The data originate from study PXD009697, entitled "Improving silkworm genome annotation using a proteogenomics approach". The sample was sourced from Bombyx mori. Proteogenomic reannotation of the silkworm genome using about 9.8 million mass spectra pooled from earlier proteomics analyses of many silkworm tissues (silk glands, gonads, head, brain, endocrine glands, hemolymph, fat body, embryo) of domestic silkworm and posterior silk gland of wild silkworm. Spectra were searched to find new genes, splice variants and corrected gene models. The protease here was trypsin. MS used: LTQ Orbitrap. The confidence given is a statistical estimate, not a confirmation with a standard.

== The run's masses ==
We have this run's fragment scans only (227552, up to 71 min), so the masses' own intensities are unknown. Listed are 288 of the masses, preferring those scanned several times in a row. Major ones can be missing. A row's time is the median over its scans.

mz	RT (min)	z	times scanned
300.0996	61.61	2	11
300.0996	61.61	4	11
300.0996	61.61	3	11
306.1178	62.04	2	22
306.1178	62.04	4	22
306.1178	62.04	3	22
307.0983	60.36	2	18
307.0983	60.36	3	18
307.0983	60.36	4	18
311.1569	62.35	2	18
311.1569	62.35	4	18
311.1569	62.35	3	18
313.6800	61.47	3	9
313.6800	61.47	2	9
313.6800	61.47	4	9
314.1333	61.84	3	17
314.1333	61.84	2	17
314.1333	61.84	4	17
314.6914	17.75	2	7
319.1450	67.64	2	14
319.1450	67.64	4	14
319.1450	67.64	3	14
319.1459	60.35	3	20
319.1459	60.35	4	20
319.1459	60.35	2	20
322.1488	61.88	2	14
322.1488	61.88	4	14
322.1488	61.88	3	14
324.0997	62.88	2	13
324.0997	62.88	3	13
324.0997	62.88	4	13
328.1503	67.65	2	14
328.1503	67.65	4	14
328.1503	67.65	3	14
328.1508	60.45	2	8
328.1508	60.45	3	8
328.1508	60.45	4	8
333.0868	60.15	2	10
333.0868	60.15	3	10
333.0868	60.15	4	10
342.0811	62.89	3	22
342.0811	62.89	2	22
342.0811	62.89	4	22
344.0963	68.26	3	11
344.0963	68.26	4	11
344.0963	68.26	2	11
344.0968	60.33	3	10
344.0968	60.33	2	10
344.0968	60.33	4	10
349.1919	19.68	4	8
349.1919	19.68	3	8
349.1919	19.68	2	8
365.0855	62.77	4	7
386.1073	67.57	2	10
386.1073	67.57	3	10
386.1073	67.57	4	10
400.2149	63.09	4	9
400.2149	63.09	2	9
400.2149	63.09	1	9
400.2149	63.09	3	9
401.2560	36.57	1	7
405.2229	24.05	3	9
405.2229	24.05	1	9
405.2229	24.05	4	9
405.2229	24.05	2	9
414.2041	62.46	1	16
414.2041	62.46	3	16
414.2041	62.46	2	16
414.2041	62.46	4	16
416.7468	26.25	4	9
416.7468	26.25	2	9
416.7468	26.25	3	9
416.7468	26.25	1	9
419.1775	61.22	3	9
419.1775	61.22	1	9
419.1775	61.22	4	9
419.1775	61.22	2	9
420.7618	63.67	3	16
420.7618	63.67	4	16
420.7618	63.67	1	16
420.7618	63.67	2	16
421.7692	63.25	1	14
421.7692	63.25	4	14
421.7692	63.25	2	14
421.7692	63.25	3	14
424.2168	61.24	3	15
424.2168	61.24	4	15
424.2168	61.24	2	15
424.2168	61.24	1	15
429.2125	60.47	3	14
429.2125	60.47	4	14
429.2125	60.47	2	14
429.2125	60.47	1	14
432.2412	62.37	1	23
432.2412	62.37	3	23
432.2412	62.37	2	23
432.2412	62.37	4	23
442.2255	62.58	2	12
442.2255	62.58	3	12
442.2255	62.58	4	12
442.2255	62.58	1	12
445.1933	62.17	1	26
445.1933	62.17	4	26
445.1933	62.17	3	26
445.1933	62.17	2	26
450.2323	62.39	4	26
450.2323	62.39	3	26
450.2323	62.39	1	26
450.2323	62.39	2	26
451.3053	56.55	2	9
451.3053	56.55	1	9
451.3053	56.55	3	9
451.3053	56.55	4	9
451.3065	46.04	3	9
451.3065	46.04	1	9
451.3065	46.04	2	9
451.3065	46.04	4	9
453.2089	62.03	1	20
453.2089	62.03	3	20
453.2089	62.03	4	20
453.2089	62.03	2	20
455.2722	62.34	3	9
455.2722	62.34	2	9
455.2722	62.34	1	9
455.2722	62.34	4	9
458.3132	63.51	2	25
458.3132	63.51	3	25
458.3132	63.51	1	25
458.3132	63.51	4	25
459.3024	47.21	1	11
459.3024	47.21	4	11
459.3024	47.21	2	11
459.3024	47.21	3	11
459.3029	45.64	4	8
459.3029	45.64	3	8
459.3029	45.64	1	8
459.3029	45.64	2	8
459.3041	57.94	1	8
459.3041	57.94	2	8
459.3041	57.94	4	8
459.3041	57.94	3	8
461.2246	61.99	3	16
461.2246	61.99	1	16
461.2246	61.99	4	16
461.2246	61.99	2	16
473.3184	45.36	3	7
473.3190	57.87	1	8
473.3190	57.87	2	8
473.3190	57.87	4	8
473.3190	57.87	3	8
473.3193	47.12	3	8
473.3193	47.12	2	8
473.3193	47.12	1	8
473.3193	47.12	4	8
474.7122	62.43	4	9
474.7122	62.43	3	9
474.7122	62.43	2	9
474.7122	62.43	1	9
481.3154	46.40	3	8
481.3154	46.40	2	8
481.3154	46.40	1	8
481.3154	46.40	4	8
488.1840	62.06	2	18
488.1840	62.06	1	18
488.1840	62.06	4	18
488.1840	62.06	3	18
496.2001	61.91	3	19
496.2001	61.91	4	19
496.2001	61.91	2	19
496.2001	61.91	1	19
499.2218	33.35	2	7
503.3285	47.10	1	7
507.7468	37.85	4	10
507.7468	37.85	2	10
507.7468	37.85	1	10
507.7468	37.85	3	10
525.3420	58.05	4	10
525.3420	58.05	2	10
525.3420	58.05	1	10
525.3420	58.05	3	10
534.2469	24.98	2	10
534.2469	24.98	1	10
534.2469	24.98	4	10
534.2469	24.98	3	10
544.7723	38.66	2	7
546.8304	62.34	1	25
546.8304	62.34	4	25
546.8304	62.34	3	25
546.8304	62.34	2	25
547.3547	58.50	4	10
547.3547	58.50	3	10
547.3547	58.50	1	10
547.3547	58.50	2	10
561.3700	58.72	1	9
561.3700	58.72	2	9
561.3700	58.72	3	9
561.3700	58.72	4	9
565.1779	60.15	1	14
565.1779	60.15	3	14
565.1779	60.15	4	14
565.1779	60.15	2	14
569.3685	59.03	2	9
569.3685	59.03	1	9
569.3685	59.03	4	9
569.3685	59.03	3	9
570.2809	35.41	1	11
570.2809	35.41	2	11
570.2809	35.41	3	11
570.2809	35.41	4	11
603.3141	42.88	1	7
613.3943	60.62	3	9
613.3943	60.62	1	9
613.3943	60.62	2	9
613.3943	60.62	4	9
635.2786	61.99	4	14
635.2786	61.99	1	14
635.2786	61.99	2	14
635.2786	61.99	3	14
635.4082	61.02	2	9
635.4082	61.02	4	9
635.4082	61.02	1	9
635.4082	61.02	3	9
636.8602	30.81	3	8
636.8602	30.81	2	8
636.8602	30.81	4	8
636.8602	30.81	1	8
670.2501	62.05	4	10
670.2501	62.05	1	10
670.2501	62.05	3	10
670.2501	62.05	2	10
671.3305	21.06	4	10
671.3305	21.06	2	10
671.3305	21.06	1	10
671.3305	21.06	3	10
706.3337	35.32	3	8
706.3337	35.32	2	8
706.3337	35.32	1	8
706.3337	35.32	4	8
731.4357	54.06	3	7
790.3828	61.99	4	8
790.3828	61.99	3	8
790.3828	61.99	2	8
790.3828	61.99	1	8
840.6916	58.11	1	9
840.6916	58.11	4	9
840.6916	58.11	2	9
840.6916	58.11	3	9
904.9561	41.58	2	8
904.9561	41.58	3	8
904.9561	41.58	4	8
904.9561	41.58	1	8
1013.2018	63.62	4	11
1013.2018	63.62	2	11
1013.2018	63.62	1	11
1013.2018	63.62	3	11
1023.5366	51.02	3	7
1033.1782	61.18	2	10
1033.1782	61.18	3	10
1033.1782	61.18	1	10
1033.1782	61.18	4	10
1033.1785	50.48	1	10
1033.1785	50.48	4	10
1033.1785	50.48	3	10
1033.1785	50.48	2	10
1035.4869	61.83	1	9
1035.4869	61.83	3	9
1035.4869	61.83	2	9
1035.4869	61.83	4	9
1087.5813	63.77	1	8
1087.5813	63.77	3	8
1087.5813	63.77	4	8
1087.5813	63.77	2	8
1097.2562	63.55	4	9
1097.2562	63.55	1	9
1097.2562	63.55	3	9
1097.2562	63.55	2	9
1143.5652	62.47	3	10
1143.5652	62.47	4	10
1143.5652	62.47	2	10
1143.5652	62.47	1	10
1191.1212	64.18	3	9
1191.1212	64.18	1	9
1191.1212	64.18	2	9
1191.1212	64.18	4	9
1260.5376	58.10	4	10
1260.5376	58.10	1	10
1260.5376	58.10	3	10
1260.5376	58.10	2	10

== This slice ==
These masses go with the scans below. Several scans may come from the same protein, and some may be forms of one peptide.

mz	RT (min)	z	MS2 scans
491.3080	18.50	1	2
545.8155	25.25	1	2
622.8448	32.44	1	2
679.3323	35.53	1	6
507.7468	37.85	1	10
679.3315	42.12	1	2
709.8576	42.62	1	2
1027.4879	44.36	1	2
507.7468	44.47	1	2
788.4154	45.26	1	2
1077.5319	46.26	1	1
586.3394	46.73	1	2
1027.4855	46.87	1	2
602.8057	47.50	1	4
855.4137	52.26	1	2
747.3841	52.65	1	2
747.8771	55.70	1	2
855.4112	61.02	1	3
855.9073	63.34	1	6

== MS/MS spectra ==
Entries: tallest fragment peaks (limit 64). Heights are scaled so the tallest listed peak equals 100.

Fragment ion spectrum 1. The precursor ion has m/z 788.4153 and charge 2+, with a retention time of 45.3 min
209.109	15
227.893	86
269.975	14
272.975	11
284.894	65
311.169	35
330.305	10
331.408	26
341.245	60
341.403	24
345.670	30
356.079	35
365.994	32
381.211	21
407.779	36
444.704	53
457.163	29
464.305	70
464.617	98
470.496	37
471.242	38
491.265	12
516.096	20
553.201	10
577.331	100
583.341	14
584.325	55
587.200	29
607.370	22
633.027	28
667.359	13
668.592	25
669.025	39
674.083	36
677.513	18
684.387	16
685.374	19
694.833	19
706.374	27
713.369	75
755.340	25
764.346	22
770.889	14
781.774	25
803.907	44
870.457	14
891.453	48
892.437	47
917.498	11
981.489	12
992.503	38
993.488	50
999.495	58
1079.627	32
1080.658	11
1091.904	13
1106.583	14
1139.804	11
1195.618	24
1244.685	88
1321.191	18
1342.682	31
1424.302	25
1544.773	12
Candidate: VLEQ(deam)LTGQQ(deam)PVFSK (prob. 75%); else VLEQLTGQ(deam)Q(deam)PVFSK (prob. 15%)
Protein: Ribosomal protein L11 (RpL11, Q5UAS8)
Fragments explained for the first candidate:
mz,ion
577.331,y5
999.495,b9
584.325,b5
891.453,y8
992.503,y9
471.242,b4
1342.682,b12
706.374,y6
1195.618,b11
381.211,y3
685.374,b6
870.457,b8
667.359,b6-18
981.489,b9-18

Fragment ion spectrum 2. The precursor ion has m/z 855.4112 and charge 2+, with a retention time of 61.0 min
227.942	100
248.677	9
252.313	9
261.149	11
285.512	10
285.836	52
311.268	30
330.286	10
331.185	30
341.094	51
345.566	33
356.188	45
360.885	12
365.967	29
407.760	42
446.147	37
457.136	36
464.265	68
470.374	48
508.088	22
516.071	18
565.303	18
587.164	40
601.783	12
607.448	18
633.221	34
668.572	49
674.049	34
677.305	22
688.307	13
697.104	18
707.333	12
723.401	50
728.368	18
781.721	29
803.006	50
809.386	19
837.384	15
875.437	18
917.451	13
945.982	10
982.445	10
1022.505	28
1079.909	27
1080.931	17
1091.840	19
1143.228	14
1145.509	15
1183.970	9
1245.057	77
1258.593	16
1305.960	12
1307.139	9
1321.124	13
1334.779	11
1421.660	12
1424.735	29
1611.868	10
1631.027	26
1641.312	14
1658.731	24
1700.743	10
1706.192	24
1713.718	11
Candidate: N(deam)AATSEIFFYIYNR (prob. 45%); else none of these (prob. 55%)
Protein: 30K protein 24 (101735775, H9B457), if the peptide is right
Peaks accounted for:
mz,ion
1022.505,y7
875.437,y6
565.303,y4
728.368,y5
1258.593,b11
1145.509,b10
688.307,b7
1421.660,b12
982.445,b9

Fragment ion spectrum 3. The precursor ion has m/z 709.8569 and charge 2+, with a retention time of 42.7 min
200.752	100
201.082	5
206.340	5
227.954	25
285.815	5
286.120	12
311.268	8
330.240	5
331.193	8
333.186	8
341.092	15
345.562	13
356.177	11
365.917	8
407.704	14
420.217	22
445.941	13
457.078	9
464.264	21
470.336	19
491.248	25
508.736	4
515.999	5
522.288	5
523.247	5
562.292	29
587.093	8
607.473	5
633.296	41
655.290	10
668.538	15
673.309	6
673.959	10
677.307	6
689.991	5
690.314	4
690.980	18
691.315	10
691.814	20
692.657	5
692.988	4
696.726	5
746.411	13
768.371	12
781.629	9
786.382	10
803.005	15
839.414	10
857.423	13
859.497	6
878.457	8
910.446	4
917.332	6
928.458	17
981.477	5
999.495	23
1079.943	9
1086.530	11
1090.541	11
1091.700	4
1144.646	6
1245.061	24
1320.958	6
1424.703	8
Candidate: EATEELIAAASSAR (prob. 99%)
Protein: TSP C-terminal domain-containing protein (A0A8R2R0G2)
Peaks accounted for:
mz,ion
562.292,y6
999.495,b10
420.217,y4
928.458,b9
746.411,y8
857.423,b8
768.371,b7-18
1086.530,b11
786.382,b7
655.290,b6-18
839.414,b8-18
333.186,y3
859.497,y9
981.477,b10-18
910.446,b9-18

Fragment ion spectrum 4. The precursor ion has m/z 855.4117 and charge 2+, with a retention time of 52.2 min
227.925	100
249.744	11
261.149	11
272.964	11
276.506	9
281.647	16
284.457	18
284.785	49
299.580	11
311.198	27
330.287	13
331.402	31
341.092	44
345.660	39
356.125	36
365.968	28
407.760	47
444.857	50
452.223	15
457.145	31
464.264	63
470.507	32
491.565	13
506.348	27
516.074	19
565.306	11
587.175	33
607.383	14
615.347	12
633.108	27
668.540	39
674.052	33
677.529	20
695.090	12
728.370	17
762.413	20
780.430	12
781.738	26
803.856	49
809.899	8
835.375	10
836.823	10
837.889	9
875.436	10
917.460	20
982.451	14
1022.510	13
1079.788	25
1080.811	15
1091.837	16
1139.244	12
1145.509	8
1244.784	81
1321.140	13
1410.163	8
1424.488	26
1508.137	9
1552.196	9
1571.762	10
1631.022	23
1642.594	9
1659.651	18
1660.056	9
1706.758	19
Candidate: N(deam)AATSEIFFYIYNR (prob. 45%); else none of these (prob. 55%)
Protein: 30K protein 24 (101735775, H9B457), if the peptide is right
Peaks accounted for:
mz,ion
728.370,y5
452.223,y3
982.451,b9
1022.510,y7
565.306,y4
835.375,b8
875.436,y6
1145.509,b10

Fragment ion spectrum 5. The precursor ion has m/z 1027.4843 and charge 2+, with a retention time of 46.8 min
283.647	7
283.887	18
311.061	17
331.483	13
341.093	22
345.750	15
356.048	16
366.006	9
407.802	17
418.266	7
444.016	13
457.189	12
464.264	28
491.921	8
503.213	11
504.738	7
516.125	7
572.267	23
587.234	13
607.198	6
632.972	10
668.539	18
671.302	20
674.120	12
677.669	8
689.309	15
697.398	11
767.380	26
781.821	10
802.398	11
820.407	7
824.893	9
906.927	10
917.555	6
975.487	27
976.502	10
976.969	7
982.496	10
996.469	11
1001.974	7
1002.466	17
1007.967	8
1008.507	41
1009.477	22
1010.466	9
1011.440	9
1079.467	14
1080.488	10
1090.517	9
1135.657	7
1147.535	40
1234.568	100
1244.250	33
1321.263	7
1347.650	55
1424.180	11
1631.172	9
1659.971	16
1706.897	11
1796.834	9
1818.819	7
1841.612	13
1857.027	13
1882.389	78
Candidate: Q(deam)LYDSVISGDYDHAASIAK (prob. 98%)
Protein: 30K protein 24 (101735775, H9B457)
Peaks accounted for:
mz,ion
1234.568,y12
1347.650,y13
1147.535,y11
975.487,y9
767.380,y15^2
689.309,b6-18
503.213,b4-18
802.398,b7-18
697.398,y7
824.893,y16^2
1090.517,y10
820.407,b7
1818.819,b17-18
418.266,y4

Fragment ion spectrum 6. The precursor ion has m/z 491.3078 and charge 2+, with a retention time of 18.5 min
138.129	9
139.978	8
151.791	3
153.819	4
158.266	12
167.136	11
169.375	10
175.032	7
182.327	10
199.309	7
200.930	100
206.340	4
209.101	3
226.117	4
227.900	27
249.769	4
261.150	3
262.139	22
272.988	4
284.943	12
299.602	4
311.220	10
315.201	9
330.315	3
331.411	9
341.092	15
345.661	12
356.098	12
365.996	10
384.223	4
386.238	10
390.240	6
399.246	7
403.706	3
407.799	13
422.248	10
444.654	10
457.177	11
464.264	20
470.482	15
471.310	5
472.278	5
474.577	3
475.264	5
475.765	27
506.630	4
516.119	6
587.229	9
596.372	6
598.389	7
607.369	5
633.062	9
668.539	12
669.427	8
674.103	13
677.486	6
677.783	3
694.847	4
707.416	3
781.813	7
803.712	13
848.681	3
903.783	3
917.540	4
Candidate: IAQAIVAPAK (prob. 90%)
Protein: Fructose-bisphosphate aldolase (778467, A0A8R2DMD5)
Peaks accounted for:
mz,ion
386.238,y4
315.201,y3
669.427,y7
399.246,y8^2
598.389,y6
596.372,b6
384.223,b4

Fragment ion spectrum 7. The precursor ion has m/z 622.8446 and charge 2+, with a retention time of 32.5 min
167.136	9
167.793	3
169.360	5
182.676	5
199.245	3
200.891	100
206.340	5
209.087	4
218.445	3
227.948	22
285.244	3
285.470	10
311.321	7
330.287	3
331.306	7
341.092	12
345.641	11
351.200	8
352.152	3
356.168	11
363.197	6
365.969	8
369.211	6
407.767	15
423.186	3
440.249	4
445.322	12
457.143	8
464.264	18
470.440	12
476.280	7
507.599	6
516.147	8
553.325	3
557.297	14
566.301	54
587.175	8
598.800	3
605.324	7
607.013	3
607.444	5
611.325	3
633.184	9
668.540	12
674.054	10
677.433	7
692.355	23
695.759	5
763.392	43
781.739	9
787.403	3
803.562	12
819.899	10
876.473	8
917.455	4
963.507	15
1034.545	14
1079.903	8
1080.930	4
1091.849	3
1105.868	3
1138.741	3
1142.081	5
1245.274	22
Candidate: IPASIASEISTR (prob. 99%)
Protein: TSP C-terminal domain-containing protein (A0A8R2R0G2)
Peaks accounted for:
mz,ion
566.301,y11^2
763.392,y7
692.355,y6
963.507,y9
1034.545,y10
557.297,y11-18^2
351.200,b4-18
876.473,y8
605.324,y5
476.280,y4
363.197,y3
369.211,b4
440.249,internal PASIA

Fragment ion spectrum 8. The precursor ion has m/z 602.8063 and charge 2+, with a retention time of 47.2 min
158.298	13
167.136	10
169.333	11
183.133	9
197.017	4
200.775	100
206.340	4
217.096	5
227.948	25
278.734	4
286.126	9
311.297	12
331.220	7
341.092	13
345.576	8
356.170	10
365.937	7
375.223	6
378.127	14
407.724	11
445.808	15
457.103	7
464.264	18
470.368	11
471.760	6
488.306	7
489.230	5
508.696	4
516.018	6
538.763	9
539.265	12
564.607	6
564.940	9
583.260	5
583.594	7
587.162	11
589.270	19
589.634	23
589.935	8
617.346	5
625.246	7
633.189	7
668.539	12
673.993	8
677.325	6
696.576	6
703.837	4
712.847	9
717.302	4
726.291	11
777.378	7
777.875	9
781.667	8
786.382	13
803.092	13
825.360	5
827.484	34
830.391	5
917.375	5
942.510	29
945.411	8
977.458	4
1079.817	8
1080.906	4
Candidate: FN(deam)DPIEIN(deam)LK (prob. 98%)
Protein: 30K protein 24 (101735775, H9B457)
Peaks accounted for:
mz,ion
827.484,y7
942.510,y8
378.127,b3
945.411,b8
488.306,y4
471.760,y8^2
375.223,y3
617.346,y5
830.391,b7
717.302,b6

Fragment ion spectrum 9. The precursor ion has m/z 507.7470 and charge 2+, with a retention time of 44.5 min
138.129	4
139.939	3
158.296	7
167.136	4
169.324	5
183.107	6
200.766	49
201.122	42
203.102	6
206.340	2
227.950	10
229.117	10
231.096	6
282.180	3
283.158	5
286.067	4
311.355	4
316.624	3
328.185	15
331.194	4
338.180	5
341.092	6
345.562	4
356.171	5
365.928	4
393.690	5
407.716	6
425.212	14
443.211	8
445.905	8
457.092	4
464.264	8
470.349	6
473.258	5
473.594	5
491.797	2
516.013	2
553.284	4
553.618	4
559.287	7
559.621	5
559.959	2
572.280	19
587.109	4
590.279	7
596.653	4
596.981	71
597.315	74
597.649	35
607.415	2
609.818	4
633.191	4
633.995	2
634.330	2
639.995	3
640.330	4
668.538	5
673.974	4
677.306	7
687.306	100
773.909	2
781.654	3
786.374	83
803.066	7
Candidate: N(deam)LVDFSYR (prob. 95%)
Protein: 30K protein 24 (101735775, H9B457)
Peaks accounted for:
mz,ion
687.306,y5
786.374,y6
201.122,a2
572.280,y4
328.185,b3
425.212,y3
229.117,b2
443.211,b4
590.279,b5
677.306,b6
393.690,y6^2
338.180,y2

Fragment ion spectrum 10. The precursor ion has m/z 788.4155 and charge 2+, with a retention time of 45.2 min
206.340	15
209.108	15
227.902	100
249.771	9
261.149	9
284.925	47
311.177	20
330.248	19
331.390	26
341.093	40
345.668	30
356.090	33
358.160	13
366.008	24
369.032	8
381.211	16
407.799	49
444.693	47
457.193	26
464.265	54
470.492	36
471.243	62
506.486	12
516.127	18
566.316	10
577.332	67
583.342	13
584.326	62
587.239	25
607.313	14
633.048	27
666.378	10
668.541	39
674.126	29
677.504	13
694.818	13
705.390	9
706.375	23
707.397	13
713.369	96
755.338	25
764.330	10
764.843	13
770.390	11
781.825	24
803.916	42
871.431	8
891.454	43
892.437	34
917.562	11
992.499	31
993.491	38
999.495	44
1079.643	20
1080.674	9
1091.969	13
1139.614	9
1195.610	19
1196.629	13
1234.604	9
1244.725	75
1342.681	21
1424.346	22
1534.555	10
Candidate: VLEQ(deam)LTGQQ(deam)PVFSK (prob. 50%); else VLEQ(deam)LTGQ(deam)QPVFSK (prob. 40%); else VLEQLTGQ(deam)Q(deam)PVFSK (prob. 10%)
Protein: Ribosomal protein L11 (RpL11, Q5UAS8)
Fragments explained for the first candidate:
mz,ion
577.332,y5
584.326,b5
471.243,b4
999.495,b9
891.454,y8
992.499,y9
706.375,y6
1342.681,b12
1195.610,b11
381.211,y3
566.316,b5-18

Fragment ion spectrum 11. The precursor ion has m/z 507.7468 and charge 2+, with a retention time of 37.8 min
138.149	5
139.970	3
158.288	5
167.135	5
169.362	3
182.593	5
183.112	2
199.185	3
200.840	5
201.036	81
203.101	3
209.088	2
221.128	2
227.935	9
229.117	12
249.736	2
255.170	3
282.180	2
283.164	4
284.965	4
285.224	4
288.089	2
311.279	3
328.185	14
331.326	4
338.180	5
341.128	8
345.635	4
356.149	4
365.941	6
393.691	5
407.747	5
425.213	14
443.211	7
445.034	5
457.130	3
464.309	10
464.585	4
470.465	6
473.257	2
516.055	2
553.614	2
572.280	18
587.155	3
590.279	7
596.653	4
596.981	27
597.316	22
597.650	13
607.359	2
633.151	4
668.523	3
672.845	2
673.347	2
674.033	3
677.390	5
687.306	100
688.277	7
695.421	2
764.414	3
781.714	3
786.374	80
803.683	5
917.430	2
The same precursor as scan 9, but 7 min earlier. Recurring here: scan 9's b4, b5, y2, y3, y4, y5, y6 and y6^2.
Candidate: N(deam)LVDFSYR (prob. 98%)
Protein: 30K protein 24 (101735775, H9B457)
Peaks accounted for:
mz,ion
687.306,y5
786.374,y6
572.280,y4
328.185,b3
425.213,y3
229.117,b2
590.279,b5
443.211,b4
338.180,y2
393.691,y6^2

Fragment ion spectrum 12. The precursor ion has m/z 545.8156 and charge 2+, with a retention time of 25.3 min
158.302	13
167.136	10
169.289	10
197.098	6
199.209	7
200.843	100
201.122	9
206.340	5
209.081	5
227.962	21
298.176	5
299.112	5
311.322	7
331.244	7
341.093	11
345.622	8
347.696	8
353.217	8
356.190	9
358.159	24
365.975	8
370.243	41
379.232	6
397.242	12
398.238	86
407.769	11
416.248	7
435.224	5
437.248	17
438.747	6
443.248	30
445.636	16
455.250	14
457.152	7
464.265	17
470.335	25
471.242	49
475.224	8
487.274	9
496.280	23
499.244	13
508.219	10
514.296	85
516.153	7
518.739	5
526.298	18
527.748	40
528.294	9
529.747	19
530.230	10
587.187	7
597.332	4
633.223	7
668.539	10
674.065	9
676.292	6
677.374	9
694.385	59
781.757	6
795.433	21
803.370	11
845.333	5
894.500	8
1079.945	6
Candidate: VPVTPPPVER (prob. 99%)
Protein: TSP C-terminal domain-containing protein (A0A8R2R0G2)
Peaks accounted for:
mz,ion
694.385,y6
496.280,y9^2
795.433,y7
397.242,b4
487.274,y9-18^2
347.696,y6^2
894.500,y8
438.747,y8-18^2
379.232,b4-18
597.332,y5

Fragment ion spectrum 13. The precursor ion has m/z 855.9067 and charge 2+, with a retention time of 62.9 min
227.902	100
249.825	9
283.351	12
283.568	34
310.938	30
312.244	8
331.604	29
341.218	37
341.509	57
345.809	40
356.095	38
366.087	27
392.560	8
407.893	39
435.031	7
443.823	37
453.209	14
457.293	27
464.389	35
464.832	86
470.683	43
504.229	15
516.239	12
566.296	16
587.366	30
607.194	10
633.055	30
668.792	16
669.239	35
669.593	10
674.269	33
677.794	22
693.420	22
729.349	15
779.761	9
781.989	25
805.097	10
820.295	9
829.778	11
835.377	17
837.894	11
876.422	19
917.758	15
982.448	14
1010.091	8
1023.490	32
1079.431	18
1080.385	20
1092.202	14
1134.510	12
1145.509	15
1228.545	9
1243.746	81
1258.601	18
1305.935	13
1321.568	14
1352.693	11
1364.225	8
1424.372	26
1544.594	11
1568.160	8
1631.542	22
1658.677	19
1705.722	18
Candidate: no confident match

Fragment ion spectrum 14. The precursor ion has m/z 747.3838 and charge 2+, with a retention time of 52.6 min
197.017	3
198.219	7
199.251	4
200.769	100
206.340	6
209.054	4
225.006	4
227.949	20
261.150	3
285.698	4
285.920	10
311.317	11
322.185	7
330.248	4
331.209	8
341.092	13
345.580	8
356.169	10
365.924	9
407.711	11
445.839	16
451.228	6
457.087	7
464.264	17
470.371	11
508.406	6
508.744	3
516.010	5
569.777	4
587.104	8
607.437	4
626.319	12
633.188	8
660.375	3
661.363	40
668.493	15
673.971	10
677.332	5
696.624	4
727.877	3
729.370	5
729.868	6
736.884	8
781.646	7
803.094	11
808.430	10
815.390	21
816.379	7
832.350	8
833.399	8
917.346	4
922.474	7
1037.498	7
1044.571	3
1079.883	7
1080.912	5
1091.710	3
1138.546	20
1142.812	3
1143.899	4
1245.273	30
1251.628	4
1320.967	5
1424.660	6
Candidate: EIITDNFPIQ(deam)FR (prob. 99%)
Protein: 30K protein 24 (101735775, H9B457)
Peaks accounted for:
mz,ion
661.363,y5
815.390,b7-18
1138.546,y9
626.319,y10^2
808.430,y6
833.399,b7
322.185,y2
922.474,y7
816.379,b7-17
1037.498,y8
451.228,y3
1251.628,y10
569.777,y9^2

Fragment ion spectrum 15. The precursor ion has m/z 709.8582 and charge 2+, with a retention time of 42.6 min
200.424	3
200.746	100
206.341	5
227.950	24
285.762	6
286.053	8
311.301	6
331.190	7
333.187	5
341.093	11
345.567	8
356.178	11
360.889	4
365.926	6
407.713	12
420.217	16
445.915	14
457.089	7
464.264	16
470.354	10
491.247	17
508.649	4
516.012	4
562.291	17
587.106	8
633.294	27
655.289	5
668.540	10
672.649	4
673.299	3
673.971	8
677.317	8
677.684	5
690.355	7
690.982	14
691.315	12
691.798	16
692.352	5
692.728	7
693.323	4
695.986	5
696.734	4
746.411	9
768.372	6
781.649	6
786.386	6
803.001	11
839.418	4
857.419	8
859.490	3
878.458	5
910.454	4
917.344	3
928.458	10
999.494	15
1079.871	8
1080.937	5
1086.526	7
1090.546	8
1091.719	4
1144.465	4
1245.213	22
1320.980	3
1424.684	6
Same precursor as scan 3 and at about the same time. Recurring here: scan 3's b9, b10, b11, y3, y4, y6, y8 and y9.
Candidate: EATEELIAAASSAR (prob. 99%)
Protein: TSP C-terminal domain-containing protein (A0A8R2R0G2)
Peaks accounted for:
mz,ion
562.291,y6
420.217,y4
999.494,b10
928.458,b9
746.411,y8
857.419,b8
1086.526,b11
768.372,b7-18
786.386,b7
655.289,b6-18
333.187,y3
910.454,b9-18
673.299,b6
859.490,y9

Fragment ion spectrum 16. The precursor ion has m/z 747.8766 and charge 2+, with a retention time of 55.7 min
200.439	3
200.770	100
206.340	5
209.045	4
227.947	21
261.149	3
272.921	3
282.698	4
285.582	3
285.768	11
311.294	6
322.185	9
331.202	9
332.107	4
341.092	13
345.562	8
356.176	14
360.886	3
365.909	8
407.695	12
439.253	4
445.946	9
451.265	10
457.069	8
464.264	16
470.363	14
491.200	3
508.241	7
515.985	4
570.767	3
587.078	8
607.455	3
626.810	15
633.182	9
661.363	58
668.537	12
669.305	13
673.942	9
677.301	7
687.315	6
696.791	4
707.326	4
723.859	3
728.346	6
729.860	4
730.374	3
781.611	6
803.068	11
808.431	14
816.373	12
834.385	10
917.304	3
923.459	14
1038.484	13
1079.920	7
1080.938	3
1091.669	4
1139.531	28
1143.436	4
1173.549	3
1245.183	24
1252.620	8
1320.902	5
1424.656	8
Relative to scan 14, this peptide measures about 0.99 Da heavier. Recurring here: scan 14's y2, y5 and y6. Shifted by that mass: that scan's b7 to 834.385, y7 to 923.459, y8 to 1038.484, y9 to 1139.531, y10 to 1252.620.
Candidate: EIITDN(deam)FPIQ(deam)FR (prob. 99%)
Protein: 30K protein 24 (101735775, H9B457)
Peaks accounted for:
mz,ion
661.363,y5
1139.531,y9
626.810,y10^2
923.459,y7
808.431,y6
1038.484,y8
669.305,b6-18
816.373,b7-18
834.385,b7
322.185,y2
1252.620,y10
687.315,b6
439.253,b4-18
332.107,internal TDN(deam)

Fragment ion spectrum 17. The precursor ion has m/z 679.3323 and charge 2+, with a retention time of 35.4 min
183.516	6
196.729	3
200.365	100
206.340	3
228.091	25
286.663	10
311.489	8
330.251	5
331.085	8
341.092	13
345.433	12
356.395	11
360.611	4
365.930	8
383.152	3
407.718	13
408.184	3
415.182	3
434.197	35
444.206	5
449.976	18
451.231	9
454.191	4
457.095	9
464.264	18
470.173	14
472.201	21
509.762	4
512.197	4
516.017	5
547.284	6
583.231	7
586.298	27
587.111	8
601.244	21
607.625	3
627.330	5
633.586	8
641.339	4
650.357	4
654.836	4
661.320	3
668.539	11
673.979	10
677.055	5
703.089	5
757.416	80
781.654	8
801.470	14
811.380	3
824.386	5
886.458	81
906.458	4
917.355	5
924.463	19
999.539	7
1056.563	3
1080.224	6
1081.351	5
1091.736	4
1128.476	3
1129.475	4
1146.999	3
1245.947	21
Candidate: DAN(deam)GIQ(deam)PLIGSDR (prob. 98%)
Protein: 30K protein 24 (101735775, H9B457)
Peaks accounted for:
mz,ion
886.458,y8
757.416,y7
434.197,y4
586.298,y11^2
472.201,b5
601.244,b6
924.463,b9
999.539,y9
583.231,b6-18
547.284,y5
444.206,a5
906.458,b9-18
454.191,b5-18
415.182,internal N(deam)GIQ(deam)
1056.563,y10
811.380,b8

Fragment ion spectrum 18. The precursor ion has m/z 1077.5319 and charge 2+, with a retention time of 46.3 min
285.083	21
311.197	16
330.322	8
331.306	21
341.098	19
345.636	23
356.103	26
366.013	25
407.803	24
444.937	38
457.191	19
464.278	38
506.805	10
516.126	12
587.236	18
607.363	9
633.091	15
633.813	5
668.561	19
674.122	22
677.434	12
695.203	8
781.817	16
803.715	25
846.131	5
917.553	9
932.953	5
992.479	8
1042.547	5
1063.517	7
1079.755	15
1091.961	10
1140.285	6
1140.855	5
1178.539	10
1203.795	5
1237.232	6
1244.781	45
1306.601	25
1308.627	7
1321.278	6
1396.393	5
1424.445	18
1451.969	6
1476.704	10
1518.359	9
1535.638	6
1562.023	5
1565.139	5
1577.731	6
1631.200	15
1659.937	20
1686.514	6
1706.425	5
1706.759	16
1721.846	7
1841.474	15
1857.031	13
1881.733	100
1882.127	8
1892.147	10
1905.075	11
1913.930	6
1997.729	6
Candidate: YVAGSVTGLGADAGLFVAN(deam)HAY (prob. 80%); else none of these (prob. 20%)
Protein: Fructose-bisphosphate aldolase (778467, A0A8R2DMD5), if the peptide is right
Peaks accounted for:
mz,ion
1306.601,y13
1476.704,y15
1178.539,y11
992.479,y9
1063.517,y10

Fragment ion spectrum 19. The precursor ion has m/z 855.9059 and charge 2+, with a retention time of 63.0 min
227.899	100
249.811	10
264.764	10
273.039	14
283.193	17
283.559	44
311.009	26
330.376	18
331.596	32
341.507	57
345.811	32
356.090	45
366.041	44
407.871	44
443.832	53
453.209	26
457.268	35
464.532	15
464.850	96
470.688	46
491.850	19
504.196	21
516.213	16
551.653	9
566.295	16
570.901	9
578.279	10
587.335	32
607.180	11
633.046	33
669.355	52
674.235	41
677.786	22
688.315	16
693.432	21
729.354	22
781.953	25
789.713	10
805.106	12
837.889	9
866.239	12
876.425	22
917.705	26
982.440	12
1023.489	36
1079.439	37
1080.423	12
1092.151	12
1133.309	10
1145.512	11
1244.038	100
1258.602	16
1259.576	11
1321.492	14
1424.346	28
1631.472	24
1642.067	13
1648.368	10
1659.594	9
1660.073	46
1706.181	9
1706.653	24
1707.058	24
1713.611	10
Candidate: N(deam)AATSEIFFYIYN(deam)R (prob. 45%); else none of these (prob. 55%)
Protein: 30K protein 24 (101735775, H9B457), if the peptide is right
Peaks accounted for:
mz,ion
1023.489,y7
453.209,y3
876.425,y6
729.354,y5
1258.602,b11
688.315,b7
566.295,y4
982.440,b9
1145.512,b10

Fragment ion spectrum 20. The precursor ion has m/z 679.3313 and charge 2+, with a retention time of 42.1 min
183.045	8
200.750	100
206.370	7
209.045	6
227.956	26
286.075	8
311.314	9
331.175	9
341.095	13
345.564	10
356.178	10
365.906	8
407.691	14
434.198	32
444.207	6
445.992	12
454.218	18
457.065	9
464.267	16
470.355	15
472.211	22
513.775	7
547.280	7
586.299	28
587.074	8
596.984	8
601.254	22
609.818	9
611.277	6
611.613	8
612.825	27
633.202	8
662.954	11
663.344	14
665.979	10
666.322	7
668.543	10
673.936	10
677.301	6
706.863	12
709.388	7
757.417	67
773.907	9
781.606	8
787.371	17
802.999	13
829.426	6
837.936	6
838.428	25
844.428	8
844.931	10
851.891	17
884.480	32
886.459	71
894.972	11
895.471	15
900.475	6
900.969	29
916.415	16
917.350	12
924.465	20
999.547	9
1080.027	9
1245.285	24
Same precursor as scan 17, but 7 min later. The peaks in common include that scan's b9, y4, y5, y7, y8, y9 and y11^2.
Candidate: DAN(deam)GIQ(deam)PLIGSDR (prob. 98%)
Protein: 30K protein 24 (101735775, H9B457)
Peaks accounted for:
mz,ion
886.459,y8
757.417,y7
434.198,y4
586.299,y11^2
924.465,b9
999.547,y9
547.280,y5

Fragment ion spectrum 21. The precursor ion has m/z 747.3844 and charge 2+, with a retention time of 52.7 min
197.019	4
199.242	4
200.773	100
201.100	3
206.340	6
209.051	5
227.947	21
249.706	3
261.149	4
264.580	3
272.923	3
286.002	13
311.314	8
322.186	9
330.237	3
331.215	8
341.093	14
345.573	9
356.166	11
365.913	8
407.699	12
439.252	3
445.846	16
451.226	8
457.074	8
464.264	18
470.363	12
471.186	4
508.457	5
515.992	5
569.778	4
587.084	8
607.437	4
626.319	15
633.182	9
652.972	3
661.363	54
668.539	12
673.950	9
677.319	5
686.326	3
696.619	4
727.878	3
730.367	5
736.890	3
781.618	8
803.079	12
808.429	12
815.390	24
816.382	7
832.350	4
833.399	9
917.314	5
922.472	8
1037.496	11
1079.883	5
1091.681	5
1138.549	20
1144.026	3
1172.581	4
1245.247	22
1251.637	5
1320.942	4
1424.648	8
Same precursor as scan 14 and at about the same time. Recurring here: that scan's y5, y6, y7, y8, y9, y9^2, y10 and y10^2.
Candidate: EIITDNFPIQ(deam)FR (prob. 99%)
Protein: 30K protein 24 (101735775, H9B457)
Peaks accounted for:
mz,ion
661.363,y5
815.390,b7-18
1138.549,y9
626.319,y10^2
808.429,y6
1037.496,y8
833.399,b7
322.186,y2
922.472,y7
451.226,y3
816.382,b7-17
1251.637,y10
569.778,y9^2
1172.581,b10
439.252,b4-18
686.326,b6

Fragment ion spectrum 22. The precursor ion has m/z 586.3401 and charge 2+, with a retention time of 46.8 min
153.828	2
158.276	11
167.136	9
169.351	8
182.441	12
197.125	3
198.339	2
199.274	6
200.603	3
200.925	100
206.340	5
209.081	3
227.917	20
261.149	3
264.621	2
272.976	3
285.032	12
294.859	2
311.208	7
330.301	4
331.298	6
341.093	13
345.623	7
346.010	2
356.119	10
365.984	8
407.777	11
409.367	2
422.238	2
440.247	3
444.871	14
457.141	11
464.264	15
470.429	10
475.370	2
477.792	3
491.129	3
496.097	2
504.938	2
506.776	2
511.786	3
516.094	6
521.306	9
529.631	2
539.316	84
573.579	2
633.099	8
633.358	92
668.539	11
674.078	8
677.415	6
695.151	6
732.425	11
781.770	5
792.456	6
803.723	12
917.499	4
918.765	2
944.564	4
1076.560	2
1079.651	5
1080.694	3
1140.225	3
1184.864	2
Candidate: TVPAAVPGVTFL (prob. 50%); else none of these (prob. 50%)
Protein: Fructose-bisphosphate aldolase (778467, A0A8R2DMD5), if the peptide is right
Peaks accounted for:
mz,ion
633.358,y6
539.316,b6
732.425,y7
521.306,b6-18
792.456,b9
440.247,b5
422.238,b5-18

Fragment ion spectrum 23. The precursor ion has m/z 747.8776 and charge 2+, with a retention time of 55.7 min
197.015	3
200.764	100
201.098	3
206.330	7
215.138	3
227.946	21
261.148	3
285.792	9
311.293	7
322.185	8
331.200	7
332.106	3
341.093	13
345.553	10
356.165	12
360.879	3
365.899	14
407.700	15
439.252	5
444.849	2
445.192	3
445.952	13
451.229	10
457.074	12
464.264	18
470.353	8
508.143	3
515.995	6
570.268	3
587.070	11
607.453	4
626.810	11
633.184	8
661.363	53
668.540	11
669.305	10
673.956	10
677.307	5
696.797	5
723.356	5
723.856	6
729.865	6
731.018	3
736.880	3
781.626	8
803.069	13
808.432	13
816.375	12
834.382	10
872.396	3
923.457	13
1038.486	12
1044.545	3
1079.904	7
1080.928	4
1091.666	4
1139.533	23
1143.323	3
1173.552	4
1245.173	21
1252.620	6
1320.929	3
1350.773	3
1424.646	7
The same precursor as scan 16 and at about the same time. The peaks in common include that scan's y2, y5, y6, y7, y8, y9, y10 and y10^2.
Candidate: EIITDN(deam)FPIQ(deam)FR (prob. 99%)
Protein: 30K protein 24 (101735775, H9B457)
Peaks accounted for:
mz,ion
661.363,y5
1139.533,y9
923.457,y7
808.432,y6
1038.486,y8
816.375,b7-18
626.810,y10^2
834.382,b7
451.229,y3
669.305,b6-18
322.185,y2
1252.620,y10
439.252,b4-18
1173.552,b10
570.268,y9^2
445.192,internal ITDN(deam)
215.138,a2
332.106,internal TDN(deam)

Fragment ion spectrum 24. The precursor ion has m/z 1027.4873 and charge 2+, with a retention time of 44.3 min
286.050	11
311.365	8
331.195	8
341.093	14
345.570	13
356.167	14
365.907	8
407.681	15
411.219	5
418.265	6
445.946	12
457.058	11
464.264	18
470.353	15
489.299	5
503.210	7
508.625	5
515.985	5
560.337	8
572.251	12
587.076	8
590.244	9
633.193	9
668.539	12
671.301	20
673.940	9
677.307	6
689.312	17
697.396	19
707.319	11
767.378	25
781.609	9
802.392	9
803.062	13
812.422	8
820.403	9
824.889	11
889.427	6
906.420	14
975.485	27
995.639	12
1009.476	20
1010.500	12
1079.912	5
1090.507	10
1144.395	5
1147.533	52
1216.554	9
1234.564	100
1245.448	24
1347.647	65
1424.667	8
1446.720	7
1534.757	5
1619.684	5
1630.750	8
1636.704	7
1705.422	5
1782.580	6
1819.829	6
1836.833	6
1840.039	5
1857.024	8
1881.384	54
The same precursor as scan 5, but 3 min earlier. Recurring here: scan 5's y7, y9, y10, y11, y12, y13, y15^2 and y16^2.
Candidate: Q(deam)LYDSVISGDYDHAASIAK (prob. 99%)
Protein: 30K protein 24 (101735775, H9B457)
Peaks accounted for:
mz,ion
1234.564,y12
1347.647,y13
1147.533,y11
975.485,y9
767.378,y15^2
697.396,y7
689.312,b6-18
906.420,y17^2
824.889,y16^2
707.319,b6
1090.507,y10
590.244,b5-18
1216.554,y12-18
802.392,b7-18
820.403,b7
812.422,y8
560.337,y6
1630.750,y16-18
503.210,b4-18
1446.720,y14
1636.704,b15
418.265,y4
889.427,b8-18
1836.833,b17
489.299,y5
1619.684,b15-17

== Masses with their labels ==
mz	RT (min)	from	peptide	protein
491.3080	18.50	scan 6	IAQAIVAPAK	Fructose-bisphosphate aldolase (A0A8R2DMD5)
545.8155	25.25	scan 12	VPVTPPPVER	TSP C-terminal domain-containing protein (A0A8R2R0G2)
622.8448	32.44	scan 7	IPASIASEISTR	TSP C-terminal domain-containing protein (A0A8R2R0G2)
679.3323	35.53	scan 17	DAN(deam)GIQ(deam)PLIGSDR	30K protein 24 (H9B457)
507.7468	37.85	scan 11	N(deam)LVDFSYR	30K protein 24 (H9B457)
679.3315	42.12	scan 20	DAN(deam)GIQ(deam)PLIGSDR	30K protein 24 (H9B457)
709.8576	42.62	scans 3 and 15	EATEELIAAASSAR	TSP C-terminal domain-containing protein (A0A8R2R0G2)
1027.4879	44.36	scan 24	Q(deam)LYDSVISGDYDHAASIAK	30K protein 24 (H9B457)
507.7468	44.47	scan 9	N(deam)LVDFSYR	30K protein 24 (H9B457)
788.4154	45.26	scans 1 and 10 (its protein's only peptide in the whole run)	VLEQ(deam)LTGQQ(deam)PVFSK (site uncertain)	RpL11 (rests on one peptide)
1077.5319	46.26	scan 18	YVAGSVTGLGADAGLFVAN(deam)HAY (uncertain)	Fructose-bisphosphate aldolase (A0A8R2DMD5), if the peptide is right
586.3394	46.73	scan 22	TVPAAVPGVTFL (only a guess)	Fructose-bisphosphate aldolase (A0A8R2DMD5), if the peptide is right
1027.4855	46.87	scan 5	Q(deam)LYDSVISGDYDHAASIAK	30K protein 24 (H9B457)
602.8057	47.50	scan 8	FN(deam)DPIEIN(deam)LK	30K protein 24 (H9B457)
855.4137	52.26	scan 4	N(deam)AATSEIFFYIYNR (only a guess)	30K protein 24 (H9B457), if the peptide is right
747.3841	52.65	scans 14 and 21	EIITDNFPIQ(deam)FR	30K protein 24 (H9B457)
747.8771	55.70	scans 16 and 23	EIITDN(deam)FPIQ(deam)FR	30K protein 24 (H9B457)
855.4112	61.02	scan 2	N(deam)AATSEIFFYIYNR (only a guess)	30K protein 24 (H9B457), if the peptide is right
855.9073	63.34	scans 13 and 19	N(deam)AATSEIFFYIYN(deam)R (only a guess)	30K protein 24 (H9B457), if the peptide is right

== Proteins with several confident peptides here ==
- Scans 3, 7, 12 and 15: 3 peptides of TSP C-terminal domain-containing protein (A0A8R2R0G2). These scans cover residues 28-41, 286-295 and 1107-1118 of its 1131 residues.
- Scans 5, 8, 9, 11, 14, 16, 17, 20, 21, 23 and 24: 5 peptides of 30K protein 24 (101735775, H9B457). These scans cover residues 23-41, 65-72, 80-91, 163-175 and 205-214 of its 244 residues. Scans 2, 4 and 19 may belong here too.